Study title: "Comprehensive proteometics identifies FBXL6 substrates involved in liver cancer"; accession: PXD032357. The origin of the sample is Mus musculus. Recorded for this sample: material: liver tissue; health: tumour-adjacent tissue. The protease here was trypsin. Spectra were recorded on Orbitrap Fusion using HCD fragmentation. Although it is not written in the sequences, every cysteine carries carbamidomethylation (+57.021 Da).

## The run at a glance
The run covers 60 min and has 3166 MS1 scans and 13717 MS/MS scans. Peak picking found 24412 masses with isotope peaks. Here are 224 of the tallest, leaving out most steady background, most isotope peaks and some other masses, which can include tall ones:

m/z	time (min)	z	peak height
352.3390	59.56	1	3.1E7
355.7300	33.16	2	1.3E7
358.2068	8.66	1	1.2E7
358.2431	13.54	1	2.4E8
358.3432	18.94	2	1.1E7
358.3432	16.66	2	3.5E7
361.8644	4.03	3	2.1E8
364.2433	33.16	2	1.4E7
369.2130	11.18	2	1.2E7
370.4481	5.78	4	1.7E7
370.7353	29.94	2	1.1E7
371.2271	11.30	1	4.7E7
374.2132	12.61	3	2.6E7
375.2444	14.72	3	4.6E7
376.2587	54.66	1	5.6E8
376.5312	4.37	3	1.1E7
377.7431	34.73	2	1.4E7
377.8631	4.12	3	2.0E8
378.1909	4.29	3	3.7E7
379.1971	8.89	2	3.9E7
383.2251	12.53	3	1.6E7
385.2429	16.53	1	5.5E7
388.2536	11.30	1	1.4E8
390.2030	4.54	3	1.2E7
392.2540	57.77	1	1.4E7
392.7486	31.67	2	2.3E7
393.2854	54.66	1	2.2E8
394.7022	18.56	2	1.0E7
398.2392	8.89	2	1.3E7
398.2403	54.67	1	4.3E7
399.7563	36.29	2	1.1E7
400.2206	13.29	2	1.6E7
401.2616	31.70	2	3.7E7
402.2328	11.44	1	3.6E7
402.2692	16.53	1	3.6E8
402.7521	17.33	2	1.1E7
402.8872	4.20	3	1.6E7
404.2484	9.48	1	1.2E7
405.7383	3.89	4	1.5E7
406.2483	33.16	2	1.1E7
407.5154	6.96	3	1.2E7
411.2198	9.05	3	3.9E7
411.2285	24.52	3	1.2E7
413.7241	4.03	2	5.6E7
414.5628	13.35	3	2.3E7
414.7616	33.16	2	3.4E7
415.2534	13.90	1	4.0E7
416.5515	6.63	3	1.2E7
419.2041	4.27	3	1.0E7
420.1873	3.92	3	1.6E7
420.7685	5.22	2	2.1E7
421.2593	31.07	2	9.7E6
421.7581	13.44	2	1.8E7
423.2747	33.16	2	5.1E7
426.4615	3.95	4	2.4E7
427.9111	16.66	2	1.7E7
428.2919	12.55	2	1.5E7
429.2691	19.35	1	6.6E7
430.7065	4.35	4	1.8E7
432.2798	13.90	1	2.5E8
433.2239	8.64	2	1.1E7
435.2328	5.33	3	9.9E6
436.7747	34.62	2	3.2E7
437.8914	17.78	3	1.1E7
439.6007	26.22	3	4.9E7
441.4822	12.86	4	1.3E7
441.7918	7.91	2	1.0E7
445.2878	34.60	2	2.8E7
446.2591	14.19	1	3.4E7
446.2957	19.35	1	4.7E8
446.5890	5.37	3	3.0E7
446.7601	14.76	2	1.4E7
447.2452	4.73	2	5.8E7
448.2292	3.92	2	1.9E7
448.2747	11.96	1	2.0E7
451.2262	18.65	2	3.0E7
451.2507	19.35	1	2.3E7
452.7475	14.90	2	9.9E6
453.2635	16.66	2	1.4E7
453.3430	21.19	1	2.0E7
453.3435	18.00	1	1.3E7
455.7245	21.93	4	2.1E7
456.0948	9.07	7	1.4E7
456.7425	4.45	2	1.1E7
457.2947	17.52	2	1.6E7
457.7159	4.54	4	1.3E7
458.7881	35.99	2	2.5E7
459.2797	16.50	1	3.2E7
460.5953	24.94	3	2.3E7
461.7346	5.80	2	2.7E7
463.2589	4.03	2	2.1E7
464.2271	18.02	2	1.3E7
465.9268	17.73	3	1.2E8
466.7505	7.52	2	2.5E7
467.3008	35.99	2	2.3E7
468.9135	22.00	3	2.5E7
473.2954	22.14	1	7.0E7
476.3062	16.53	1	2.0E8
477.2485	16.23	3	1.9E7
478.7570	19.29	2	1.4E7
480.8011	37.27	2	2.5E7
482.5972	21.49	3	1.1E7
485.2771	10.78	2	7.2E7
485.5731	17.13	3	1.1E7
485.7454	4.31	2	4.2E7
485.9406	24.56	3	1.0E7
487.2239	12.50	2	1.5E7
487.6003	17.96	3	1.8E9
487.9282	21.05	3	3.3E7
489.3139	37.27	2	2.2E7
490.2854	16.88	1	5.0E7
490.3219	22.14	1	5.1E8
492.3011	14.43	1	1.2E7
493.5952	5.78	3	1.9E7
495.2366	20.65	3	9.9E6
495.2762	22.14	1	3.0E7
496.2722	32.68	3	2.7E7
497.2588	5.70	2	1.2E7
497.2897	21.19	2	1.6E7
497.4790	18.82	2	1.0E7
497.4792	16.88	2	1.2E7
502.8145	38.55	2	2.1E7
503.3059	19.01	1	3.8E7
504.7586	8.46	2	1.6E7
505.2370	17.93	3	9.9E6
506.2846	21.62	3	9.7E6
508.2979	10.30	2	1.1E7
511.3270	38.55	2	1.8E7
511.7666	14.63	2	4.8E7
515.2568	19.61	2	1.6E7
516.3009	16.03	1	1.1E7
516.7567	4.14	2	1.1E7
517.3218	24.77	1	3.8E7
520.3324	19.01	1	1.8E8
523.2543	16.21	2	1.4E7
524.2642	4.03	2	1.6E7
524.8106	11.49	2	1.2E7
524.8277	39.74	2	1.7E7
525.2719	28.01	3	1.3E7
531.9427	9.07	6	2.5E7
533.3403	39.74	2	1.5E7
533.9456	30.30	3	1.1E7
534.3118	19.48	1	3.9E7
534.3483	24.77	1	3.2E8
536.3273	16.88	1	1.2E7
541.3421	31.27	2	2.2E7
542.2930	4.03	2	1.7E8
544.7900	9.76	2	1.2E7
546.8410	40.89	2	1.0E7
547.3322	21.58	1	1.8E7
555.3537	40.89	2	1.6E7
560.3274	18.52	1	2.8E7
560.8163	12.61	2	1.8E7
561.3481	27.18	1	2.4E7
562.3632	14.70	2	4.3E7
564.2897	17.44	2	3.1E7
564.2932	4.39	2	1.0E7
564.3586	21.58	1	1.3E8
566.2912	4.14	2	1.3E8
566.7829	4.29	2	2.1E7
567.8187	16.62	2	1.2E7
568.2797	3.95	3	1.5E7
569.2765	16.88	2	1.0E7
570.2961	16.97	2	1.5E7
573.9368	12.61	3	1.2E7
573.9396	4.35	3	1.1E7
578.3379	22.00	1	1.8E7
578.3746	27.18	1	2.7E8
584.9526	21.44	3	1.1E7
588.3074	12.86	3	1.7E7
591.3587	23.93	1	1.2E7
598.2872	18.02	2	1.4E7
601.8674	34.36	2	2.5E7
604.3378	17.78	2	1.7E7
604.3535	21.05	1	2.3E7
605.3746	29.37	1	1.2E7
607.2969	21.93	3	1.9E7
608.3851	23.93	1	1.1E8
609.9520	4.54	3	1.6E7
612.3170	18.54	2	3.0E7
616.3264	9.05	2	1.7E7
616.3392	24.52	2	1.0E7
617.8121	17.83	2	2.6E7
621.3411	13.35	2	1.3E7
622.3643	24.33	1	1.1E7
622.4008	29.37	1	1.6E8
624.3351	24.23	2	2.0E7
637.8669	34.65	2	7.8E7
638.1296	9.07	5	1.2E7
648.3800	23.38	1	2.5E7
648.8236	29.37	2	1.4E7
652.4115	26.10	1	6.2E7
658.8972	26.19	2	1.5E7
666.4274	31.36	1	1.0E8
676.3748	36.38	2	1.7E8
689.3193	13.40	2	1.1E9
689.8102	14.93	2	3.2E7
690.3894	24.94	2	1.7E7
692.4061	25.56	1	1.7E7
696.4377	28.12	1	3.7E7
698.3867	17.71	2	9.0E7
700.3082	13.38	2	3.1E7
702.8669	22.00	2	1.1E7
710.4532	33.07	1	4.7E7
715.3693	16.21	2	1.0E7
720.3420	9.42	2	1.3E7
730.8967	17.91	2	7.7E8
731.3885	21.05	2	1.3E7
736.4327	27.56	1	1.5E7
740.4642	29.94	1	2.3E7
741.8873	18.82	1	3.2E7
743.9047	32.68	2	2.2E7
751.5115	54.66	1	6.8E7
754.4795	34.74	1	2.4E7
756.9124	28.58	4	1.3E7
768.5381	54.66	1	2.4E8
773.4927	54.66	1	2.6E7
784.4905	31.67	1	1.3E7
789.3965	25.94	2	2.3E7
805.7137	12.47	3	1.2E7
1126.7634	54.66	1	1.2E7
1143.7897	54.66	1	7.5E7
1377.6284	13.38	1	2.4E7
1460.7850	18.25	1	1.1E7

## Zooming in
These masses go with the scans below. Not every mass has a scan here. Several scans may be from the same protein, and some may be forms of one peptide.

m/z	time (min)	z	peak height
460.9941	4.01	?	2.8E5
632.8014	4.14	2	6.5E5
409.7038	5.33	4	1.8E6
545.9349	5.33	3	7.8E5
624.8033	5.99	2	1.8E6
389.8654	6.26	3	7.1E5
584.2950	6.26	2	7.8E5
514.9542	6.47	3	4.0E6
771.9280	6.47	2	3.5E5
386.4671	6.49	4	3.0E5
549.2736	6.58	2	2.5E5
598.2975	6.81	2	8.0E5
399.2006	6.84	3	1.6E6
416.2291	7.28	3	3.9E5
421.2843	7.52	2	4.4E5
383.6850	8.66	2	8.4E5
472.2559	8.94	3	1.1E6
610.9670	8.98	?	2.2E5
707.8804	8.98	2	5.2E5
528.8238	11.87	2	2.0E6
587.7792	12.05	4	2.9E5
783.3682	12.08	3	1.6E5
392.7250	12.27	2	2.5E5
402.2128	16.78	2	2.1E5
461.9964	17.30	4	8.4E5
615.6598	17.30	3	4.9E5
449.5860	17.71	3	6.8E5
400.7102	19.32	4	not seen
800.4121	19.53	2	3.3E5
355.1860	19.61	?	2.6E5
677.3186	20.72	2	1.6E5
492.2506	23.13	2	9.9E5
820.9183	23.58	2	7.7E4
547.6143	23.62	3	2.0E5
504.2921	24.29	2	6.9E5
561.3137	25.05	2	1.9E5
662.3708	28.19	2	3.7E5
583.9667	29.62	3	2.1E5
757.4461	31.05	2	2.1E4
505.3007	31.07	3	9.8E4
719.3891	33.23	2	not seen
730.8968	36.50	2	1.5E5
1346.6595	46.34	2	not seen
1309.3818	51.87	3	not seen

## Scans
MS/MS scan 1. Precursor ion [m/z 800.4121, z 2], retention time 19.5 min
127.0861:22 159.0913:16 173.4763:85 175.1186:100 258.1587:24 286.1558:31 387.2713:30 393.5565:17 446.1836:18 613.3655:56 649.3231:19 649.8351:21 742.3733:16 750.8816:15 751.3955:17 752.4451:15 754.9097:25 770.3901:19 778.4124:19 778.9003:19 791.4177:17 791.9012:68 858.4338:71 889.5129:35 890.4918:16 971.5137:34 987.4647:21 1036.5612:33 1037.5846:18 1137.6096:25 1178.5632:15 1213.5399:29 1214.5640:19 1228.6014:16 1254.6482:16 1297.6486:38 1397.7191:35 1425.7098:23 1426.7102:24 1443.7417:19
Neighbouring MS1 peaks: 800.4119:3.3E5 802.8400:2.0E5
Match: VWCTFHRPELVR
Match confidence: 0.98
Identified fragments: 175.1186 y1; 387.2713 y3; 613.3655 y5; 750.8816 y11(2+); 286.1558 b2; 446.1836 b3; 987.4647 b7; 1213.5399 b9; 1425.7098 b11; 752.4451 y6-17; 889.5129 y7-17; 1036.5612 y8-17; 1137.6096 y9-17; 1297.6486 y10-17; 649.3231 y10-17(2+); 742.3733 y11-17(2+); 258.1587 a2; 1397.7191 a11; 791.4177 parent-18(2+); 791.9012 parent-17(2+); 159.0913 imm(W); 1426.7102 b11 iso1

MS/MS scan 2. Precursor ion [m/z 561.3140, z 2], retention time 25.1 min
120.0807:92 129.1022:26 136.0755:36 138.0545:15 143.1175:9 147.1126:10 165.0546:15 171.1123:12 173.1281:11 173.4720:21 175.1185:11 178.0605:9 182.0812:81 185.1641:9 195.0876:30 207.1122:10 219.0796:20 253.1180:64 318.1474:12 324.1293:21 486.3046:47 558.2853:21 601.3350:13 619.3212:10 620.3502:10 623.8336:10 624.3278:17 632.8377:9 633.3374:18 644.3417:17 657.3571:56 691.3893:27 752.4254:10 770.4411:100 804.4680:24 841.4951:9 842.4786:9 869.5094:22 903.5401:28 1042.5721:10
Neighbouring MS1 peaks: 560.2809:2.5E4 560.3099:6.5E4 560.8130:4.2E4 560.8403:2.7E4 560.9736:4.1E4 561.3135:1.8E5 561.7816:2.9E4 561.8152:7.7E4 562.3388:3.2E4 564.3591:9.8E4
Match: SK[GG]DIVLVAY
Match confidence: 0.99
Identified fragments: 182.0812 y1; 253.1180 y2; 558.2853 b4; 657.3571 b5; 770.4411 b6; 869.5094 b7; 752.4254 b6-18; 136.0755 imm(Y)

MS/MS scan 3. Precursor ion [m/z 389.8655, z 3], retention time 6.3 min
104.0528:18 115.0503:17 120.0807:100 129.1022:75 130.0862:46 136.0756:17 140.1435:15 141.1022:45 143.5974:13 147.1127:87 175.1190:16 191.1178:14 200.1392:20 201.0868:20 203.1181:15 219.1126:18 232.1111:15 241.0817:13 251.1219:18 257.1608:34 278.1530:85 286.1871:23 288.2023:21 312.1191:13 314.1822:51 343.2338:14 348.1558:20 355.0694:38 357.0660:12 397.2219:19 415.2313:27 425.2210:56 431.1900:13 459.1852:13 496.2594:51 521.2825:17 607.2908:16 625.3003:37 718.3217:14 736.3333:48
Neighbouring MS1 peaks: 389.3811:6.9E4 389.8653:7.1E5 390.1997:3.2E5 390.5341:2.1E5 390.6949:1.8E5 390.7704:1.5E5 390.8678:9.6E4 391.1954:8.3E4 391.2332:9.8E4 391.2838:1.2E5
Match: K[GG]ATQEAFMK
Match confidence: 0.99
Identified fragments: 147.1127 y1; 278.1530 y2; 425.2210 y3; 496.2594 y4; 625.3003 y5; 314.1822 b2; 415.2313 b3; 129.1022 y1-18; 130.0862 y1-17; 607.2908 y5-18; 736.3333 y6-17; 397.2219 b3-18; 286.1871 a2; 191.1178 internal AF-28; 201.0868 internal EA; 219.1126 internal AF; 348.1558 internal EAF; 104.0528 imm(M); 120.0807 imm(F)

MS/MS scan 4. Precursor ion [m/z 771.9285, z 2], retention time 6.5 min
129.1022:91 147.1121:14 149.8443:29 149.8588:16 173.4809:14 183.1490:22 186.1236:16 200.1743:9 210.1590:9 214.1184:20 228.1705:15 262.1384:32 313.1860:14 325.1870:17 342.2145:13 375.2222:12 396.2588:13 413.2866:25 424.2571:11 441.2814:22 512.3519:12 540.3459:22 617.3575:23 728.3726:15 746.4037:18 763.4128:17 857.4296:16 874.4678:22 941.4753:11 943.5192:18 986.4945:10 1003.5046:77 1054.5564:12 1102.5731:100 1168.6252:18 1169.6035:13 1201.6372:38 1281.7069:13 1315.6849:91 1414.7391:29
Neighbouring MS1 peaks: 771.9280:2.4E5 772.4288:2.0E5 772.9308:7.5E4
Match: KVNVVEQEK[GG]IDK
Match confidence: 0.99
Identified fragments: 147.1121 y1; 262.1384 y2; 375.2222 y3; 617.3575 y4; 746.4037 y5; 874.4678 y6; 1003.5046 y7; 1102.5731 y8; 1201.6372 y9; 1315.6849 y10; 1414.7391 y11; 228.1705 b2; 342.2145 b3; 441.2814 b4; 540.3459 b5; 1168.6252 b9; 1281.7069 b10; 129.1022 y1-18; 857.4296 y6-17; 986.4945 y7-17; 210.1590 b2-18; 325.1870 b3-17; 424.2571 b4-17; 200.1743 a2; 413.2866 a4; 512.3519 a5; 763.4128 parent-17(2+); 186.1236 internal VN-28; 214.1184 internal VN; 313.1860 internal VNV

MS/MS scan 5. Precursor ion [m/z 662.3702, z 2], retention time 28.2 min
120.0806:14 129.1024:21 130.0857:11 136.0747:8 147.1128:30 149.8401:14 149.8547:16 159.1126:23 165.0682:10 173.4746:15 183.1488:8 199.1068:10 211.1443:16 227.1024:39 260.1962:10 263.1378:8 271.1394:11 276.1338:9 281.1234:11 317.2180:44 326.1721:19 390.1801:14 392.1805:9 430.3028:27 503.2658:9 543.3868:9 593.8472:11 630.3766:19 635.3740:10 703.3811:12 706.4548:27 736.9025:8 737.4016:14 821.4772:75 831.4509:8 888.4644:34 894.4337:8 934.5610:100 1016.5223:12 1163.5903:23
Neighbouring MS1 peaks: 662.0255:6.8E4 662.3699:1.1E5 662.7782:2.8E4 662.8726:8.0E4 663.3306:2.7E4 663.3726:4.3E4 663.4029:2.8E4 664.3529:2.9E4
Match: M[Oxidation]K[GG]LDYILGLK
Match confidence: 0.99
Identified fragments: 147.1128 y1; 260.1962 y2; 317.2180 y3; 430.3028 y4; 543.3868 y5; 706.4548 y6; 821.4772 y7; 934.5610 y8; 390.1801 b2; 503.2658 b3; 894.4337 b6; 129.1024 y1-18; 130.0857 y1-17; 392.1805 internal LDY; 136.0747 imm(Y)

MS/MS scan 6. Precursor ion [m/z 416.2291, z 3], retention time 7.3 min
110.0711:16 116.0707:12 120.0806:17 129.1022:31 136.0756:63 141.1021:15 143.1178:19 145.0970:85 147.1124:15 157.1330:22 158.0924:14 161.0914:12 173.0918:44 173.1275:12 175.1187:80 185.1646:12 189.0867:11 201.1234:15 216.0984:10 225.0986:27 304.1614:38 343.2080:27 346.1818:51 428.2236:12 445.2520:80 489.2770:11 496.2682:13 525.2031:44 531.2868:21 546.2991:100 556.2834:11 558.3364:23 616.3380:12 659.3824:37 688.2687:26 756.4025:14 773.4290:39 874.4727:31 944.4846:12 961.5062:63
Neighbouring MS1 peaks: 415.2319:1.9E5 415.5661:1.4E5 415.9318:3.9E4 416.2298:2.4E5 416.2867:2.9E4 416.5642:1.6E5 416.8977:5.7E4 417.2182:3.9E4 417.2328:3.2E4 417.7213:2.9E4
Match: TAISTNIK[GG]ER
Match confidence: 0.99
Identified fragments: 175.1187 y1; 304.1614 y2; 546.2991 y3; 659.3824 y4; 773.4290 y5; 874.4727 y6; 961.5062 y7; 173.0918 b2; 158.0924 y1-17; 756.4025 y5-17; 944.4846 y7-17; 145.0970 a2; 161.0914 internal ST-28; 173.1275 internal IS-28; 189.0867 internal ST; 201.1234 internal IS; 216.0984 internal TN
Probably mixed in: SHGQDYLVGNR (3+), giving 225.0986 b2; 346.1818 y3; 445.2520 y4; 525.2031 b5; 558.3364 y5; 688.2687 b6

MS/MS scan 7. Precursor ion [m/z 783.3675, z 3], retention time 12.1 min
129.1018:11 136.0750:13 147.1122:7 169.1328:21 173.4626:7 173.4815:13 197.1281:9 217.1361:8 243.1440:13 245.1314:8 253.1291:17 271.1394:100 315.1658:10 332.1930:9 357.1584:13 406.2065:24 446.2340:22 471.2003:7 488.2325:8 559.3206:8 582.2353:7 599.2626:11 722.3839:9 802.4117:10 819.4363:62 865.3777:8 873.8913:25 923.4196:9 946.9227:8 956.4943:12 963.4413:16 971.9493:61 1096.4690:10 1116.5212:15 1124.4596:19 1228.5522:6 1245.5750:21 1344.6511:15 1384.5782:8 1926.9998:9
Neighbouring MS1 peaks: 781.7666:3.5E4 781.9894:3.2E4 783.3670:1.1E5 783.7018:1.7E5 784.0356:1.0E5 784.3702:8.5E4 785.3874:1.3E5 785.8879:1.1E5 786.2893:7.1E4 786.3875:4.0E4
Match: YK[GG]PVCNQVECHPYLNQGK
Match confidence: 0.99
Identified fragments: 147.1122 y1; 332.1930 y3; 446.2340 y4; 559.3206 y5; 722.3839 y6; 819.4363 y7; 956.4943 y8; 1116.5212 y9; 1245.5750 y10; 1344.6511 y11; 873.8913 y14(2+); 923.4196 y15(2+); 971.9493 y16(2+); 406.2065 b2; 129.1018 y1-18; 315.1658 y3-17; 802.4117 y7-17; 1228.5522 y10-17; 865.3777 y14-17(2+); 963.4413 y16-17(2+); 169.1328 internal PV-28; 197.1281 internal PV; 357.1584 internal PVC; 471.2003 internal PVCN; 599.2626 internal PVCNQ; 136.0750 imm(Y)

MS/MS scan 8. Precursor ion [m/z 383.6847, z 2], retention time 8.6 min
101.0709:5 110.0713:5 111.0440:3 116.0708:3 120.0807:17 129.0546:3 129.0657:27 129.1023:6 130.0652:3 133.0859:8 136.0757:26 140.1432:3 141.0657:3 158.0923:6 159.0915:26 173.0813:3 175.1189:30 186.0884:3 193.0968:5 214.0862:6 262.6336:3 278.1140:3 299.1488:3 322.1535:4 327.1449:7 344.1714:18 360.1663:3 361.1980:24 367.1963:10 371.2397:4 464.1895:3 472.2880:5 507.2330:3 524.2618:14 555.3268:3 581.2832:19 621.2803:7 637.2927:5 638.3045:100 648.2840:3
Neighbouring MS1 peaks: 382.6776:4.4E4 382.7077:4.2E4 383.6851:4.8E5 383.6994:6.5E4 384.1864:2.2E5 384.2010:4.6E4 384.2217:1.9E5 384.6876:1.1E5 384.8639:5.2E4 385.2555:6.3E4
Match: GAGGYWR
Match confidence: 0.99
Identified fragments: 175.1189 y1; 361.1980 y2; 524.2618 y3; 581.2832 y4; 638.3045 y5; 129.0657 b2; 186.0884 b3; 344.1714 y2-17; 507.2330 y3-17; 621.2803 y5-17; 101.0709 a2; 158.0923 a3; 278.1140 internal GGY; 464.1895 internal GGYW; 136.0757 imm(Y); 159.0915 imm(W)

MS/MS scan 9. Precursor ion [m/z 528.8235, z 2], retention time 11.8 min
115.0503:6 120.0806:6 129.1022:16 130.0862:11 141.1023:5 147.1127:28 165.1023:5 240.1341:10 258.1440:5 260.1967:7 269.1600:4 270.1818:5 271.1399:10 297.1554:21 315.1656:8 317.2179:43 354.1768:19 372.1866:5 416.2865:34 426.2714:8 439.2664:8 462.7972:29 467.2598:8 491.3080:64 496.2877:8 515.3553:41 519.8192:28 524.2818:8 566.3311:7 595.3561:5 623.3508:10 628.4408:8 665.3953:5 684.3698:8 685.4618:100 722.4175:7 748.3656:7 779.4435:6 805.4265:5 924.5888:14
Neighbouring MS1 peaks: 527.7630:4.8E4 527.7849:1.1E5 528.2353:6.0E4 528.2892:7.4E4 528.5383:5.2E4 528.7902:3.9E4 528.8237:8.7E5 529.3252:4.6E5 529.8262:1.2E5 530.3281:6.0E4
Match: EK[GG]GIVVGIK
Match confidence: 0.99
Identified fragments: 147.1127 y1; 260.1967 y2; 317.2179 y3; 416.2865 y4; 515.3553 y5; 628.4408 y6; 685.4618 y7; 372.1866 b2; 129.1022 y1-18; 130.0862 y1-17; 354.1768 b2-18; 524.2818 b4-18; 623.3508 b5-18; 722.4175 b6-18; 779.4435 b7-18; 519.8192 parent-18(2+); 270.1818 internal GIV

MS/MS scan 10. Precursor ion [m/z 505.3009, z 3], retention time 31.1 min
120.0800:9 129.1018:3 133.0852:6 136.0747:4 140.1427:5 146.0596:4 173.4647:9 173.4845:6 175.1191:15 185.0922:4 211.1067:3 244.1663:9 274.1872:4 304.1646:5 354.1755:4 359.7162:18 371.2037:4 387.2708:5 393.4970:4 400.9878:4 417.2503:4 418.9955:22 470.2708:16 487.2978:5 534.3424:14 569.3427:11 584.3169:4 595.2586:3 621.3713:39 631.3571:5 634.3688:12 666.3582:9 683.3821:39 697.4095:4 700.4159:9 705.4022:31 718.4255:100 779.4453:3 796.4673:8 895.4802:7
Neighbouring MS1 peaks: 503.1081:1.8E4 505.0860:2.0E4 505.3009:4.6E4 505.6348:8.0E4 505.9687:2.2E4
Match: K[GG]QVVNIPSFIVR
Match confidence: 0.99
Identified fragments: 175.1191 y1; 274.1872 y2; 387.2708 y3; 534.3424 y4; 621.3713 y5; 718.4255 y6; 359.7162 y6(2+); 371.2037 b2; 470.2708 b3; 569.3427 b4; 683.3821 b5; 796.4673 b6; 700.4159 y6-18; 354.1755 b2-17; 666.3582 b5-17; 779.4453 b6-17; 185.0922 internal PS; 120.0800 imm(F)

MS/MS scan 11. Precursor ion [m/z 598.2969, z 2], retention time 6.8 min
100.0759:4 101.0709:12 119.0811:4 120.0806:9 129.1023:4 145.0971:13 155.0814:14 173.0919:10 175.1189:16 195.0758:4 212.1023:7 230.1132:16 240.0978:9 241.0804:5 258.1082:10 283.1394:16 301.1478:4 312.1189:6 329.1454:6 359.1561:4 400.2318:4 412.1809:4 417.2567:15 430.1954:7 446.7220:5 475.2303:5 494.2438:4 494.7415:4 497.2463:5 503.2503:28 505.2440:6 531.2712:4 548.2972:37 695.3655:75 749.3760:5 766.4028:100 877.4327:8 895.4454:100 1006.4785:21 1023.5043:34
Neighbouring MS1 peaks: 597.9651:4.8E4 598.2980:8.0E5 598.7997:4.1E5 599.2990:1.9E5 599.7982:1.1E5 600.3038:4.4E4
Match: ATQEAFMK[GG]R
Match confidence: 0.99
Identified fragments: 175.1189 y1; 417.2567 y2; 548.2972 y3; 695.3655 y4; 766.4028 y5; 895.4454 y6; 1023.5043 y7; 173.0919 b2; 301.1478 b3; 430.1954 b4; 400.2318 y2-17; 531.2712 y3-17; 749.3760 y5-17; 877.4327 y6-18; 1006.4785 y7-17; 503.2503 y7-18(2+); 155.0814 b2-18; 283.1394 b3-18; 412.1809 b4-18; 145.0971 a2; 212.1023 internal TQ-18; 230.1132 internal TQ; 240.0978 internal QE-18; 258.1082 internal QE; 329.1454 internal QEA; 359.1561 internal TQE; 101.0709 imm(Q); 120.0806 imm(F)

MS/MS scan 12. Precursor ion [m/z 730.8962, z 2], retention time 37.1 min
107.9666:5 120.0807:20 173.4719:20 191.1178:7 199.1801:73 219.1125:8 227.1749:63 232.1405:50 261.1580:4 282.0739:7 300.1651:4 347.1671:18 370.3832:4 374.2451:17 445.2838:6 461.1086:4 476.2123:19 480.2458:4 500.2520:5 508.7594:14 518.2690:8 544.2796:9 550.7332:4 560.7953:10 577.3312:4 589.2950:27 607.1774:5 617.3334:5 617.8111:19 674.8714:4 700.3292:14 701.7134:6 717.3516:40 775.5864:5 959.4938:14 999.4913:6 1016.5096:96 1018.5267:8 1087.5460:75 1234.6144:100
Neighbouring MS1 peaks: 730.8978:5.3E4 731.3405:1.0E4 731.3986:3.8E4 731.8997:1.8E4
Match: LIFAGK[GG]QLEDGR
Match confidence: 0.99
Identified fragments: 232.1405 y2; 347.1671 y3; 476.2123 y4; 589.2950 y5; 717.3516 y6; 959.4938 y7; 480.2458 y7(2+); 1016.5096 y8; 508.7594 y8(2+); 1087.5460 y9; 544.2796 y9(2+); 1234.6144 y10; 617.8111 y10(2+); 227.1749 b2; 374.2451 b3; 445.2838 b4; 700.3292 y6-17; 999.4913 y8-17; 500.2520 y8-17(2+); 199.1801 a2; 191.1178 internal FA-28; 219.1125 internal FA; 261.1580 internal IF; 300.1651 internal GK[GG]; 518.2690 internal FAGK[GG]; 120.0807 imm(F)

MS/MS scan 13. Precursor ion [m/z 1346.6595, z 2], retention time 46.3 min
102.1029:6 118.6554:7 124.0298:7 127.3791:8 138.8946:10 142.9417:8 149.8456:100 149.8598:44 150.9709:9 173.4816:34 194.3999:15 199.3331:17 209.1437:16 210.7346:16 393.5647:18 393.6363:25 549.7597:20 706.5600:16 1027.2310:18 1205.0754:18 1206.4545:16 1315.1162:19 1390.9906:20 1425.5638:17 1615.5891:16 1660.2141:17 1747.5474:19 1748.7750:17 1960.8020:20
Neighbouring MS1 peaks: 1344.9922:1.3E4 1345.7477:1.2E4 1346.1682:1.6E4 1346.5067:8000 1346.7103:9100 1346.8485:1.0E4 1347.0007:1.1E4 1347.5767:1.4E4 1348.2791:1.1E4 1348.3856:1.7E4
Match: not identified

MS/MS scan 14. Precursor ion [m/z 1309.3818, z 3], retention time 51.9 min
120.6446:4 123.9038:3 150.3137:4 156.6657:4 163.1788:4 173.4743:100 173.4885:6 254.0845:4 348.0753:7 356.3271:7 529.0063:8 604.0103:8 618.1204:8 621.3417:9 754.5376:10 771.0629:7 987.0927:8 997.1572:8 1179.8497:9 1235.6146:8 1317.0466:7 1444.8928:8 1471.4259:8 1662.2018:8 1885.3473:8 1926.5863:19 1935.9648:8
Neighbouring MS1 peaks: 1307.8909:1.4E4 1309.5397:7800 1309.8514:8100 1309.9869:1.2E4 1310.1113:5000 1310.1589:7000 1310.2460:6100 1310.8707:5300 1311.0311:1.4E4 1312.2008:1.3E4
Match: not identified

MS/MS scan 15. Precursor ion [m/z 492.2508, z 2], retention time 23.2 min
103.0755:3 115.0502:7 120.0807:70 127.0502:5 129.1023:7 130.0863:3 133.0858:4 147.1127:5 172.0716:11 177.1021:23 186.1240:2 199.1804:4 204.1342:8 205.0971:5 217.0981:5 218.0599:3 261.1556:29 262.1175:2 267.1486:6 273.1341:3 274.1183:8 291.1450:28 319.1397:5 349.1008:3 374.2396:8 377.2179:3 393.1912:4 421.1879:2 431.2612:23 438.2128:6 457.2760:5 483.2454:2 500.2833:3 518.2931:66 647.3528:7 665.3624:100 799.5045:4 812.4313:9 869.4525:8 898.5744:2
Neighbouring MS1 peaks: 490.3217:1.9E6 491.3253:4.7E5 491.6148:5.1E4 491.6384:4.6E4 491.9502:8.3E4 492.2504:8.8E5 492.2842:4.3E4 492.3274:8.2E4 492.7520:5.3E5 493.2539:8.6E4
Match: GGGFFSGLGGK
Match confidence: 0.90
Identified fragments: 147.1127 y1; 204.1342 y2; 261.1556 y3; 374.2396 y4; 431.2612 y5; 518.2931 y6; 665.3624 y7; 812.4313 y8; 869.4525 y9; 115.0502 b2; 172.0716 b3; 319.1397 b4; 129.1023 y1-18; 130.0863 y1-17; 186.1240 y2-18; 500.2833 y6-18; 647.3528 y7-18; 291.1450 a4; 483.2454 parent-18(2+); 177.1021 internal GF-28; 205.0971 internal GF; 262.1175 internal GGF; 120.0807 imm(F)

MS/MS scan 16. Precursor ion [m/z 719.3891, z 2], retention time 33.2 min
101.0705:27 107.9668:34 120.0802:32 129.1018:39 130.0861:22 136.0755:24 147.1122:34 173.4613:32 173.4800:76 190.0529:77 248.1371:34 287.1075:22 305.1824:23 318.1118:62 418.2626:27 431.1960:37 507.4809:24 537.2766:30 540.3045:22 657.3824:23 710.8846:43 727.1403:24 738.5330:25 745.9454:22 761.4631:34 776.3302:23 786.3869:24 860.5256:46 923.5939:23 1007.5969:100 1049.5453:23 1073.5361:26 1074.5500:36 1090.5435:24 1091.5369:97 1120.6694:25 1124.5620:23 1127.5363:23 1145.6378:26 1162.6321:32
Match: [Acetyl]-M[Oxidation]QIFVK[GG]TLTGK
Match confidence: 0.99
Identified fragments: 147.1122 y1; 305.1824 y3; 418.2626 y4; 761.4631 y6; 860.5256 y7; 1007.5969 y8; 1120.6694 y9; 190.0529 b1; 318.1118 b2; 431.1960 b3; 129.1018 y1-18; 130.0861 y1-17; 710.8846 parent-17(2+); 101.0705 imm(Q); 120.0802 imm(F)

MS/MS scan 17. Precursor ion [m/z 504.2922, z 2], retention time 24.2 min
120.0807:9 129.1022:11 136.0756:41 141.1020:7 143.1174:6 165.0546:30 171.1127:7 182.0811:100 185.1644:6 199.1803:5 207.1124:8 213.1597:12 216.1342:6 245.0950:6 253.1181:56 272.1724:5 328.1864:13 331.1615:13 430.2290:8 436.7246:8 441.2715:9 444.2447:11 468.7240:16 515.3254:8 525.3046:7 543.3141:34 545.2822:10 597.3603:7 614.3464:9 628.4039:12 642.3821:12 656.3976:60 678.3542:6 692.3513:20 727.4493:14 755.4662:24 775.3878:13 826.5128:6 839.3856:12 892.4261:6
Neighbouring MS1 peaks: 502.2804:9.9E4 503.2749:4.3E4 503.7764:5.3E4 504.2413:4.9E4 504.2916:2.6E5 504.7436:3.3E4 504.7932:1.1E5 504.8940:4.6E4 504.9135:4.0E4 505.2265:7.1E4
Against scan 2, the neutral mass is about 114.04 Da lighter. Shared peaks include scan 2's y1 and y2. Moved by the same mass: that scan's b4 to 444.2447, b5 to 543.3141, b6 to 656.3976, b7 to 755.4662.
Match: SKDIVLVAY
Match confidence: 0.99
Identified fragments: 182.0811 y1; 253.1181 y2; 216.1342 b2; 331.1615 b3; 444.2447 b4; 543.3141 b5; 656.3976 b6; 755.4662 b7; 525.3046 b5-18; 628.4039 a6; 143.1174 internal VA-28; 171.1127 internal VA; 185.1644 internal IV-28; 213.1597 internal IV; 328.1864 internal DIV; 441.2715 internal DIVL; 136.0756 imm(Y)

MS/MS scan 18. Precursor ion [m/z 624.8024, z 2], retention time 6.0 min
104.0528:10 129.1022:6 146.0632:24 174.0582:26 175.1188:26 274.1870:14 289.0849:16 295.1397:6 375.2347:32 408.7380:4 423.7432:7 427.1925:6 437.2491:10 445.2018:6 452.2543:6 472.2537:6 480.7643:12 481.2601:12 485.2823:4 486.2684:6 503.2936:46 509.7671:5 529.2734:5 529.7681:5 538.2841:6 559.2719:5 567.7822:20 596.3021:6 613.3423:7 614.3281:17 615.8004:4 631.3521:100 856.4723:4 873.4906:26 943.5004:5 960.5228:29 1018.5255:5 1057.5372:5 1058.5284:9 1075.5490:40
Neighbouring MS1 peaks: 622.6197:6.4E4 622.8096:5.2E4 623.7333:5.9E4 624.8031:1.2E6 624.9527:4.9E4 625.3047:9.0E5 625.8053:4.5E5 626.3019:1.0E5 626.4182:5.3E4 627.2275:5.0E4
Match: [Acetyl]-MDSK[GG]QQTVR
Match confidence: 0.99
Identified fragments: 175.1188 y1; 274.1870 y2; 375.2347 y3; 503.2936 y4; 631.3521 y5; 873.4906 y6; 437.2491 y6(2+); 960.5228 y7; 480.7643 y7(2+); 1075.5490 y8; 174.0582 b1; 289.0849 b2; 485.2823 y4-18; 486.2684 y4-17; 613.3423 y5-18; 614.3281 y5-17; 943.5004 y7-17; 472.2537 y7-17(2+); 1057.5372 y8-18; 1058.5284 y8-17; 529.2734 y8-18(2+); 529.7681 y8-17(2+); 146.0632 a1; 615.8004 parent-18(2+); 427.1925 internal DSK[GG]-18; 445.2018 internal DSK[GG]; 104.0528 imm(M)

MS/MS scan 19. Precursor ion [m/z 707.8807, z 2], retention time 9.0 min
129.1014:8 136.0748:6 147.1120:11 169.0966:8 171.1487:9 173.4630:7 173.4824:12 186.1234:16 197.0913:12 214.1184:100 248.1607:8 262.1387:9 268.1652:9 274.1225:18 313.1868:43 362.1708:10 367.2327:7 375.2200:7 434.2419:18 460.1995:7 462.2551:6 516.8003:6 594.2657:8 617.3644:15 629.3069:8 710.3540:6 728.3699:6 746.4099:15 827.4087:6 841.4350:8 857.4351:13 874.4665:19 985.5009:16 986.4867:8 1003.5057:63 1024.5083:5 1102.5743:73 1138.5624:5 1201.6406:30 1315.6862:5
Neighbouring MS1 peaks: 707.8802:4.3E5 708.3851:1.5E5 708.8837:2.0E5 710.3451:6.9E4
Relative to scan 4, this peptide measures about 128.10 Da lighter. The peaks in common include that scan's y3, y4, y5, y6, y7, y8, y9 and y10. Moved by the same mass: scan 4's b3 to 214.1184 (b2 here), b4 to 313.1868 (b3 here).
Match: VNVVEQEK[GG]IDK
Match confidence: 0.99
Identified fragments: 147.1120 y1; 262.1387 y2; 375.2200 y3; 617.3644 y4; 746.4099 y5; 874.4665 y6; 1003.5057 y7; 1102.5743 y8; 1201.6406 y9; 1315.6862 y10; 214.1184 b2; 313.1868 b3; 129.1014 y1-18; 857.4351 y6-17; 985.5009 y7-18; 986.4867 y7-17; 197.0913 b2-17; 186.1234 a2

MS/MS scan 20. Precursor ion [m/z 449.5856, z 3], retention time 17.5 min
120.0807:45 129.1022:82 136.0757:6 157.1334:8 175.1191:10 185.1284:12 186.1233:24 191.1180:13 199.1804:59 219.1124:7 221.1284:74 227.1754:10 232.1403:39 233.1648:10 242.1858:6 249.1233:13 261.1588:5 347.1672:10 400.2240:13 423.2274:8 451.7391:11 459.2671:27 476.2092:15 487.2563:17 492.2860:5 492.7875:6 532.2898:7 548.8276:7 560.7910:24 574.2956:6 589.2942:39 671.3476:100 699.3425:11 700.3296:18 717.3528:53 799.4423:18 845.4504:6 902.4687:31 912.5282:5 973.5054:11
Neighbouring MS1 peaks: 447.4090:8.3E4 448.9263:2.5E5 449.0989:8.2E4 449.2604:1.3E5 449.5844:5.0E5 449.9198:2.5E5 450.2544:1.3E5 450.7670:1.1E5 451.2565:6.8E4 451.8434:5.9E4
Relative to scan 12, the neutral mass is about 114.04 Da lighter. Recurring here: that scan's b2, y2, y3, y4, y5 and y6. Shifted by that mass, divided by the ion's charge: that scan's y7 to 845.4504, y7(2+) to 423.2274, y8 to 902.4687, y8(2+) to 451.7391, y9 to 973.5054.
Match: LIFAGKQLEDGR
Match confidence: 0.99
Identified fragments: 175.1191 y1; 232.1403 y2; 347.1672 y3; 476.2092 y4; 589.2942 y5; 717.3528 y6; 845.4504 y7; 423.2274 y7(2+); 902.4687 y8; 451.7391 y8(2+); 973.5054 y9; 487.2563 y9(2+); 560.7910 y10(2+); 227.1754 b2; 699.3425 y6-18; 700.3296 y6-17; 492.2860 b9-17(2+); 199.1804 a2; 186.1233 internal GK; 191.1180 internal FA-28; 219.1124 internal FA; 233.1648 internal IF-28; 261.1588 internal IF; 120.0807 imm(F); 492.7875 b9-17(2+) iso1

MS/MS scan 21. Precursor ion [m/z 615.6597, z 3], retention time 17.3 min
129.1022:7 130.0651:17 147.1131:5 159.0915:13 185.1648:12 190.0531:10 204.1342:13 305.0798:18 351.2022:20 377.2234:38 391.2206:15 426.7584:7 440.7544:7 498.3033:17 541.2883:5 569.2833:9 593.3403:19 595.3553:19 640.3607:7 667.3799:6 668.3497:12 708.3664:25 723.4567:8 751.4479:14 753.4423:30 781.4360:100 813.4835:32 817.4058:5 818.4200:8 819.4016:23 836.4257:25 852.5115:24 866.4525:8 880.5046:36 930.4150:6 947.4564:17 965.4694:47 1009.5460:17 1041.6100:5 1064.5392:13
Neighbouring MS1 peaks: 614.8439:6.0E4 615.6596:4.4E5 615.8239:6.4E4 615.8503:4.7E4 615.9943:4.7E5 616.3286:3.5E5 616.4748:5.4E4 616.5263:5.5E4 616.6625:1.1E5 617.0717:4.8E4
Match: IVREPWVEQDK[GG]FGK
Match confidence: 0.99
Identified fragments: 147.1131 y1; 204.1342 y2; 351.2022 y3; 593.3403 y4; 708.3664 y5; 836.4257 y6; 965.4694 y7; 1064.5392 y8; 498.3033 b4; 595.3553 b5; 781.4360 b6; 391.2206 b6(2+); 880.5046 b7; 440.7544 b7(2+); 1009.5460 b8; 129.1022 y1-18; 818.4200 y6-18; 819.4016 y6-17; 947.4564 y7-18; 185.1648 a2; 753.4423 a6; 852.5115 a7; 569.2833 internal REPW; 159.0915 imm(W)

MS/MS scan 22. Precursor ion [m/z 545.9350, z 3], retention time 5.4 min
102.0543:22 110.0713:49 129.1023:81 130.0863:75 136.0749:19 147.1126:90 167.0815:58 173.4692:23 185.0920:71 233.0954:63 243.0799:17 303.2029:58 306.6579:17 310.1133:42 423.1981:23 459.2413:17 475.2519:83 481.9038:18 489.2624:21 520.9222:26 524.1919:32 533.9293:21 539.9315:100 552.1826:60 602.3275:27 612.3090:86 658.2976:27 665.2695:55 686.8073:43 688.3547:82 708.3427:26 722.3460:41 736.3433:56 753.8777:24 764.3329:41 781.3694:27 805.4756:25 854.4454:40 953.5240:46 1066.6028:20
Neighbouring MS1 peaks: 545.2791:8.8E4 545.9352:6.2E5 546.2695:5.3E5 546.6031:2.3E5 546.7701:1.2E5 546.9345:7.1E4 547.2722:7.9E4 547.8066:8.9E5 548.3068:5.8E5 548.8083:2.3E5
Match: EMGDHLVK[GG]HGDGVK
Match confidence: 0.99
Identified fragments: 147.1126 y1; 303.2029 y3; 475.2519 y5; 612.3090 y6; 306.6579 y6(2+); 854.4454 y7; 953.5240 y8; 1066.6028 y9; 602.3275 y10(2+); 688.3547 y12(2+); 459.2413 y12(3+); 753.8777 y13(2+); 129.1023 y1-18; 130.0863 y1-17; 243.0799 b2-18; 552.1826 b5-18; 665.2695 b6-18; 764.3329 b7-18; 658.2976 b11-18(2+); 686.8073 b12-18(2+); 736.3433 b13-18(2+); 102.0543 a1; 233.0954 a2; 539.9315 parent-18(3+); 310.1133 internal GDH; 423.1981 internal GDHL; 110.0713 imm(H)

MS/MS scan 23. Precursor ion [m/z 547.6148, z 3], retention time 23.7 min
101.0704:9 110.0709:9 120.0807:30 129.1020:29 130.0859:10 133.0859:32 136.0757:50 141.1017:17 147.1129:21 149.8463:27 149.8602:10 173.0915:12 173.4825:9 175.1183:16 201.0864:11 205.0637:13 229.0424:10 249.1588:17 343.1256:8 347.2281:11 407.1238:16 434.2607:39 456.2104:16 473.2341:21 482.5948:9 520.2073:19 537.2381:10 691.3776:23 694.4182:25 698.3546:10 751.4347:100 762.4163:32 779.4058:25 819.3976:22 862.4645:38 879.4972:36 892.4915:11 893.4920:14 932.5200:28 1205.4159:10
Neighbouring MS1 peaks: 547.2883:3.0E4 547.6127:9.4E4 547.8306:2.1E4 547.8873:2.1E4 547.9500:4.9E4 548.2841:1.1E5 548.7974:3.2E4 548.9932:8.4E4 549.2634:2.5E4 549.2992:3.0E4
Match: M[Oxidation]GSDLK[GG]QGFISSLK
Match confidence: 0.99
Identified fragments: 147.1129 y1; 347.2281 y3; 434.2607 y4; 694.4182 y6; 751.4347 y7; 879.4972 y8; 205.0637 b2; 407.1238 b4; 520.2073 b5; 129.1020 y1-18; 130.0859 y1-17; 862.4645 y8-17; 343.1256 b4-64; 456.2104 b5-64; 101.0704 imm(Q); 120.0807 imm(F)

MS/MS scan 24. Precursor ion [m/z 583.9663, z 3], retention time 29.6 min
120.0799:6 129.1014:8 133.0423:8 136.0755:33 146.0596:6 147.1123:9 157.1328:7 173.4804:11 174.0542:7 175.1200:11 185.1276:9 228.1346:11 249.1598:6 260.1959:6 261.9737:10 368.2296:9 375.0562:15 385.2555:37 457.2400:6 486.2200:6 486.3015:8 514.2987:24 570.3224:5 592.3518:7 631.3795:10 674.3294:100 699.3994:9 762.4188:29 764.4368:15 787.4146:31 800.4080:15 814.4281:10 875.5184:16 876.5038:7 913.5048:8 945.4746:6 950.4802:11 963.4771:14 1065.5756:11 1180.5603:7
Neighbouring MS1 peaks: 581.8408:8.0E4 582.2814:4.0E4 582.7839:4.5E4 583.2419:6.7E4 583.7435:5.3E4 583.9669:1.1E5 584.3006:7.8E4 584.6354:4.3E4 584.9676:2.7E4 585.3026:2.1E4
Match: VDK[GG]ITEYLCEPLR
Match confidence: 0.99
Identified fragments: 175.1200 y1; 385.2555 y3; 514.2987 y4; 674.3294 y5; 787.4146 y6; 950.4802 y7; 1180.5603 y9; 457.2400 b3; 570.3224 b4; 800.4080 b6; 963.4771 b7; 368.2296 y3-17; 945.4746 b7-18; 133.0423 imm(C(cam)); 136.0755 imm(Y)

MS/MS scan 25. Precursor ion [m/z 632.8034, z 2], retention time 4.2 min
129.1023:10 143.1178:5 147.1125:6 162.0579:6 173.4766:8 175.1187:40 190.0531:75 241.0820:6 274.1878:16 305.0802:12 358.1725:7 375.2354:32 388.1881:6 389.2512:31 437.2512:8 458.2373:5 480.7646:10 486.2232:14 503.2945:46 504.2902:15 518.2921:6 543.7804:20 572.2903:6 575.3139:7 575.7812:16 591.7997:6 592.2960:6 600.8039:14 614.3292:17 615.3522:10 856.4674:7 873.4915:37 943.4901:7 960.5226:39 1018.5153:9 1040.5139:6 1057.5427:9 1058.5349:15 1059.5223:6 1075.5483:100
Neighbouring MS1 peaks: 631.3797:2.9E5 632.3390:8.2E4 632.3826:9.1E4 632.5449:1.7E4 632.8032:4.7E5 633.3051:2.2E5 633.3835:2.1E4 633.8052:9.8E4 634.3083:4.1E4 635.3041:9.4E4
Against scan 18, the neutral mass is about 16.00 Da heavier. Shared peaks include that scan's y2, y3, y4, y6, y6(2+), y7, y7(2+) and y8. Moved by the same mass: that scan's b2 to 305.0802.
Match: [Acetyl]-M[Oxidation]DSK[GG]QQTVR
Match confidence: 0.99
Identified fragments: 175.1187 y1; 274.1878 y2; 375.2354 y3; 503.2945 y4; 873.4915 y6; 437.2512 y6(2+); 960.5226 y7; 480.7646 y7(2+); 1075.5483 y8; 190.0531 b1; 305.0802 b2; 614.3292 y5-17; 856.4674 y6-17; 943.4901 y7-17; 1057.5427 y8-18; 241.0820 b2-64; 162.0579 a1; 600.8039 parent-64(2+); 358.1725 internal QQT; 458.2373 internal SK[GG]Q

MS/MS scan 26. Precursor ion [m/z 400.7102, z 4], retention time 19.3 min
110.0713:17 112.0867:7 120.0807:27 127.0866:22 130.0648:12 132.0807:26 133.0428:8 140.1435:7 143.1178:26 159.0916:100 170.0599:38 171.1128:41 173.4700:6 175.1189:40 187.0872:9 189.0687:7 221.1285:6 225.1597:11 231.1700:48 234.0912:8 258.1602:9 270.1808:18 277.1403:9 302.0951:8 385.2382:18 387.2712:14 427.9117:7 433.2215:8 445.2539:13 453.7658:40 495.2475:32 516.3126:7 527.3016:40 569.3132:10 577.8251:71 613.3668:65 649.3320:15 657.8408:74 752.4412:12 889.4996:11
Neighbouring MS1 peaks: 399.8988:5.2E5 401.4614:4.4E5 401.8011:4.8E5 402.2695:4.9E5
Same neutral mass as scan 1, at another charge and at about the same time. The peaks in common include that scan's y1, y3 and y5.
Match: VWCTFHRPELVR
Match confidence: 0.99
Identified fragments: 175.1189 y1; 387.2712 y3; 516.3126 y4; 613.3668 y5; 385.2382 y6(2+); 453.7658 y7(2+); 527.3016 y8(2+); 577.8251 y9(2+); 657.8408 y10(2+); 752.4412 y6-17; 889.4996 y7-17; 445.2539 y7-17(2+); 569.3132 y9-17(2+); 649.3320 y10-17(2+); 258.1602 a2; 110.0713 imm(H); 112.0867 imm(R-17); 120.0807 imm(F); 133.0428 imm(C(cam)); 159.0916 imm(W)

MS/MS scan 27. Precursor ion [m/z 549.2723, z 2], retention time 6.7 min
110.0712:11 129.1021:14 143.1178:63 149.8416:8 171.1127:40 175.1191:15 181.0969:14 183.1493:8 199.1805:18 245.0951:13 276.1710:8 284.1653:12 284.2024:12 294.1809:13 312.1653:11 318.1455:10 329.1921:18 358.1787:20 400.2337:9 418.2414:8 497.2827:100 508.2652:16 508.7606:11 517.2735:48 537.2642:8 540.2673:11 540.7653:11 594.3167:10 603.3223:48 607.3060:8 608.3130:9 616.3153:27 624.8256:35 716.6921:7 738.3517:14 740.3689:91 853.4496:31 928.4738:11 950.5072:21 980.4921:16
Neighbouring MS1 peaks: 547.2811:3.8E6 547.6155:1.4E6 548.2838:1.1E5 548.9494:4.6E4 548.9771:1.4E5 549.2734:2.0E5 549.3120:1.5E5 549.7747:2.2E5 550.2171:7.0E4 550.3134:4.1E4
Match: M[Oxidation]PINEPAPGR
Match confidence: 0.99
Identified fragments: 175.1191 y1; 329.1921 y3; 400.2337 y4; 497.2827 y5; 740.3689 y7; 853.4496 y8; 950.5072 y9; 245.0951 b2; 358.1787 b3; 312.1653 y3-17; 608.3130 y6-18; 181.0969 b2-64; 294.1809 b3-64; 537.2642 b5-64; 517.2735 parent-64(2+); 540.2673 parent-18(2+); 540.7653 parent-17(2+)

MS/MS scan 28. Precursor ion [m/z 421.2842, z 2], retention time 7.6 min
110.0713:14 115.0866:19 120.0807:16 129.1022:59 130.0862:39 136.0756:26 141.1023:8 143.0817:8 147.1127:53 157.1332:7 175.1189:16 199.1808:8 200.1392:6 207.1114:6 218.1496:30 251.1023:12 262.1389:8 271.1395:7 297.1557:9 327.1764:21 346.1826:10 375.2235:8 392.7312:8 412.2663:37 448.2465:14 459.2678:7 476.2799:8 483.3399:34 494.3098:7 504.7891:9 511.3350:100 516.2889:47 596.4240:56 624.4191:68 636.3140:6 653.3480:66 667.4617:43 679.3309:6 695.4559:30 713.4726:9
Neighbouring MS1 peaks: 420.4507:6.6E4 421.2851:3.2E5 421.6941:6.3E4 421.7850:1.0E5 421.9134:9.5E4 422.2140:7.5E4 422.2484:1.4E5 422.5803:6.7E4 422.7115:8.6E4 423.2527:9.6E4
Match: RGVVVLAK
Match confidence: 0.95
Identified fragments: 147.1127 y1; 218.1496 y2; 412.2663 b4; 511.3350 b5; 624.4191 b6; 695.4559 b7; 129.1022 y1-18; 130.0862 y1-17; 200.1392 y2-18; 494.3098 b5-17; 483.3399 a5; 596.4240 a6; 667.4617 a7

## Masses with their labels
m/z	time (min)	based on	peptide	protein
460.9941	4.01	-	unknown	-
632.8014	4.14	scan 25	[Acetyl]-M[Oxidation]DSK[GG]QQTVR	Akr1c6
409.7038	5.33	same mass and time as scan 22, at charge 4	EMGDHLVK[GG]HGDGVK	Hpd
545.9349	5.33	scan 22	EMGDHLVK[GG]HGDGVK	Hpd
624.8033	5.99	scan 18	[Acetyl]-MDSK[GG]QQTVR	Akr1c6
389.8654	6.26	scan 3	K[GG]ATQEAFMK	Aldob
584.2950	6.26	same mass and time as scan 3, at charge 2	K[GG]ATQEAFMK	Aldob
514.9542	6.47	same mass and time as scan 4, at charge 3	KVNVVEQEK[GG]IDK	Eno1
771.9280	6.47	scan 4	KVNVVEQEK[GG]IDK	Eno1
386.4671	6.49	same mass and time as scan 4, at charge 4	KVNVVEQEK[GG]IDK	Eno1
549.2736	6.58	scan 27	M[Oxidation]PINEPAPGR	Hpd
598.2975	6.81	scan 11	ATQEAFMK[GG]R	Aldob
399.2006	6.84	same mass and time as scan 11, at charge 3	ATQEAFMK[GG]R	Aldob
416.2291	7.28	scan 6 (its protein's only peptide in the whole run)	TAISTNIK[GG]ER	Oplah (rests on one peptide)
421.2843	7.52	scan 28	RGVVVLAK	Akr1c6
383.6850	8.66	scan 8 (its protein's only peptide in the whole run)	GAGGYWR	Sirt5 (rests on one peptide)
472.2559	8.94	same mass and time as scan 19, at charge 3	VNVVEQEK[GG]IDK	Eno1
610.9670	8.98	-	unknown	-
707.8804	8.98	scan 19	VNVVEQEK[GG]IDK	Eno1
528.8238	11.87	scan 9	EK[GG]GIVVGIK	Aldob
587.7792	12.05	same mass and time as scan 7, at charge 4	YK[GG]PVCNQVECHPYLNQGK	Akr1c6
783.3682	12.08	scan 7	YK[GG]PVCNQVECHPYLNQGK	Akr1c6
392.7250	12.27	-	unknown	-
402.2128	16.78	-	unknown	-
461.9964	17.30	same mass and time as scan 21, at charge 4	IVREPWVEQDK[GG]FGK	Hpd
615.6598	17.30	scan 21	IVREPWVEQDK[GG]FGK	Hpd
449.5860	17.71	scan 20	LIFAGKQLEDGR	Rps27a (or a close relative)
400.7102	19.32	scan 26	VWCTFHRPELVR	Akr1c6
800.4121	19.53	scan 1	VWCTFHRPELVR	Akr1c6
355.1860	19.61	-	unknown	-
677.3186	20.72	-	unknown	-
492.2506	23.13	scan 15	GGGFFSGLGGK	-
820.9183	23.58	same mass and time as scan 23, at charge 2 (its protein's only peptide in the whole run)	M[Oxidation]GSDLK[GG]QGFISSLK	Sec23ip (rests on one peptide)
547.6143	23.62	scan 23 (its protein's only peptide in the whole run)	M[Oxidation]GSDLK[GG]QGFISSLK	Sec23ip (rests on one peptide)
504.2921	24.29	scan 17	SKDIVLVAY	Akr1c6 (or a close relative)
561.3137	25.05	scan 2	SK[GG]DIVLVAY	Akr1c6 (or a close relative)
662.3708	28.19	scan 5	M[Oxidation]K[GG]LDYILGLK	Rps9
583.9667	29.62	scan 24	VDK[GG]ITEYLCEPLR	Ap2b1 (or a close relative)
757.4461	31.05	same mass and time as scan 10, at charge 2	K[GG]QVVNIPSFIVR	Rps9
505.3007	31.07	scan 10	K[GG]QVVNIPSFIVR	Rps9
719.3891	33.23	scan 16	[Acetyl]-M[Oxidation]QIFVK[GG]TLTGK	Rps27a (or a close relative)
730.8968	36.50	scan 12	LIFAGK[GG]QLEDGR	Rps27a (or a close relative)
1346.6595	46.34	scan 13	unknown	-
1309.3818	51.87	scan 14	unknown	-

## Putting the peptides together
- Scans 1, 2, 7, 17, 18, 25, 26 and 28: 5 peptides of Estradiol 17 beta-dehydrogenase 5 (Akr1c6, P70694). These scans cover residues 1-9, 85-96, 184-201, 208-216 and 263-270 of its 323 residues. 1 of the peptides could also come from a close relative.
- Scans 3, 9 and 11: 3 peptides of Fructose-bisphosphate aldolase B (Aldob, Q91Y97). These scans cover residues 100-108 and 322-331 of its 364 residues.
- Scans 4 and 19: 2 peptides of Alpha-enolase (Eno1, P17182). These scans cover residues 81-92 of its 434 residues.
- Scans 5 and 10: 2 peptides of Small ribosomal subunit protein uS4 (Rps9, Q6ZWN5). These scans cover residues 92-101 and 139-150 of its 194 residues.
- Scans 12, 16 and 20: 2 peptides of Ubiquitin-ribosomal protein eS31 fusion protein (Rps27a, P62983). These scans cover residues 1-11 and 43-54 of its 156 residues. Each could also come from a close relative.
- Scans 21, 22 and 27: 3 peptides of 4-hydroxyphenylpyruvate dioxygenase (Hpd, P49429). These scans cover residues 81-94, 117-130 and 238-247 of its 393 residues.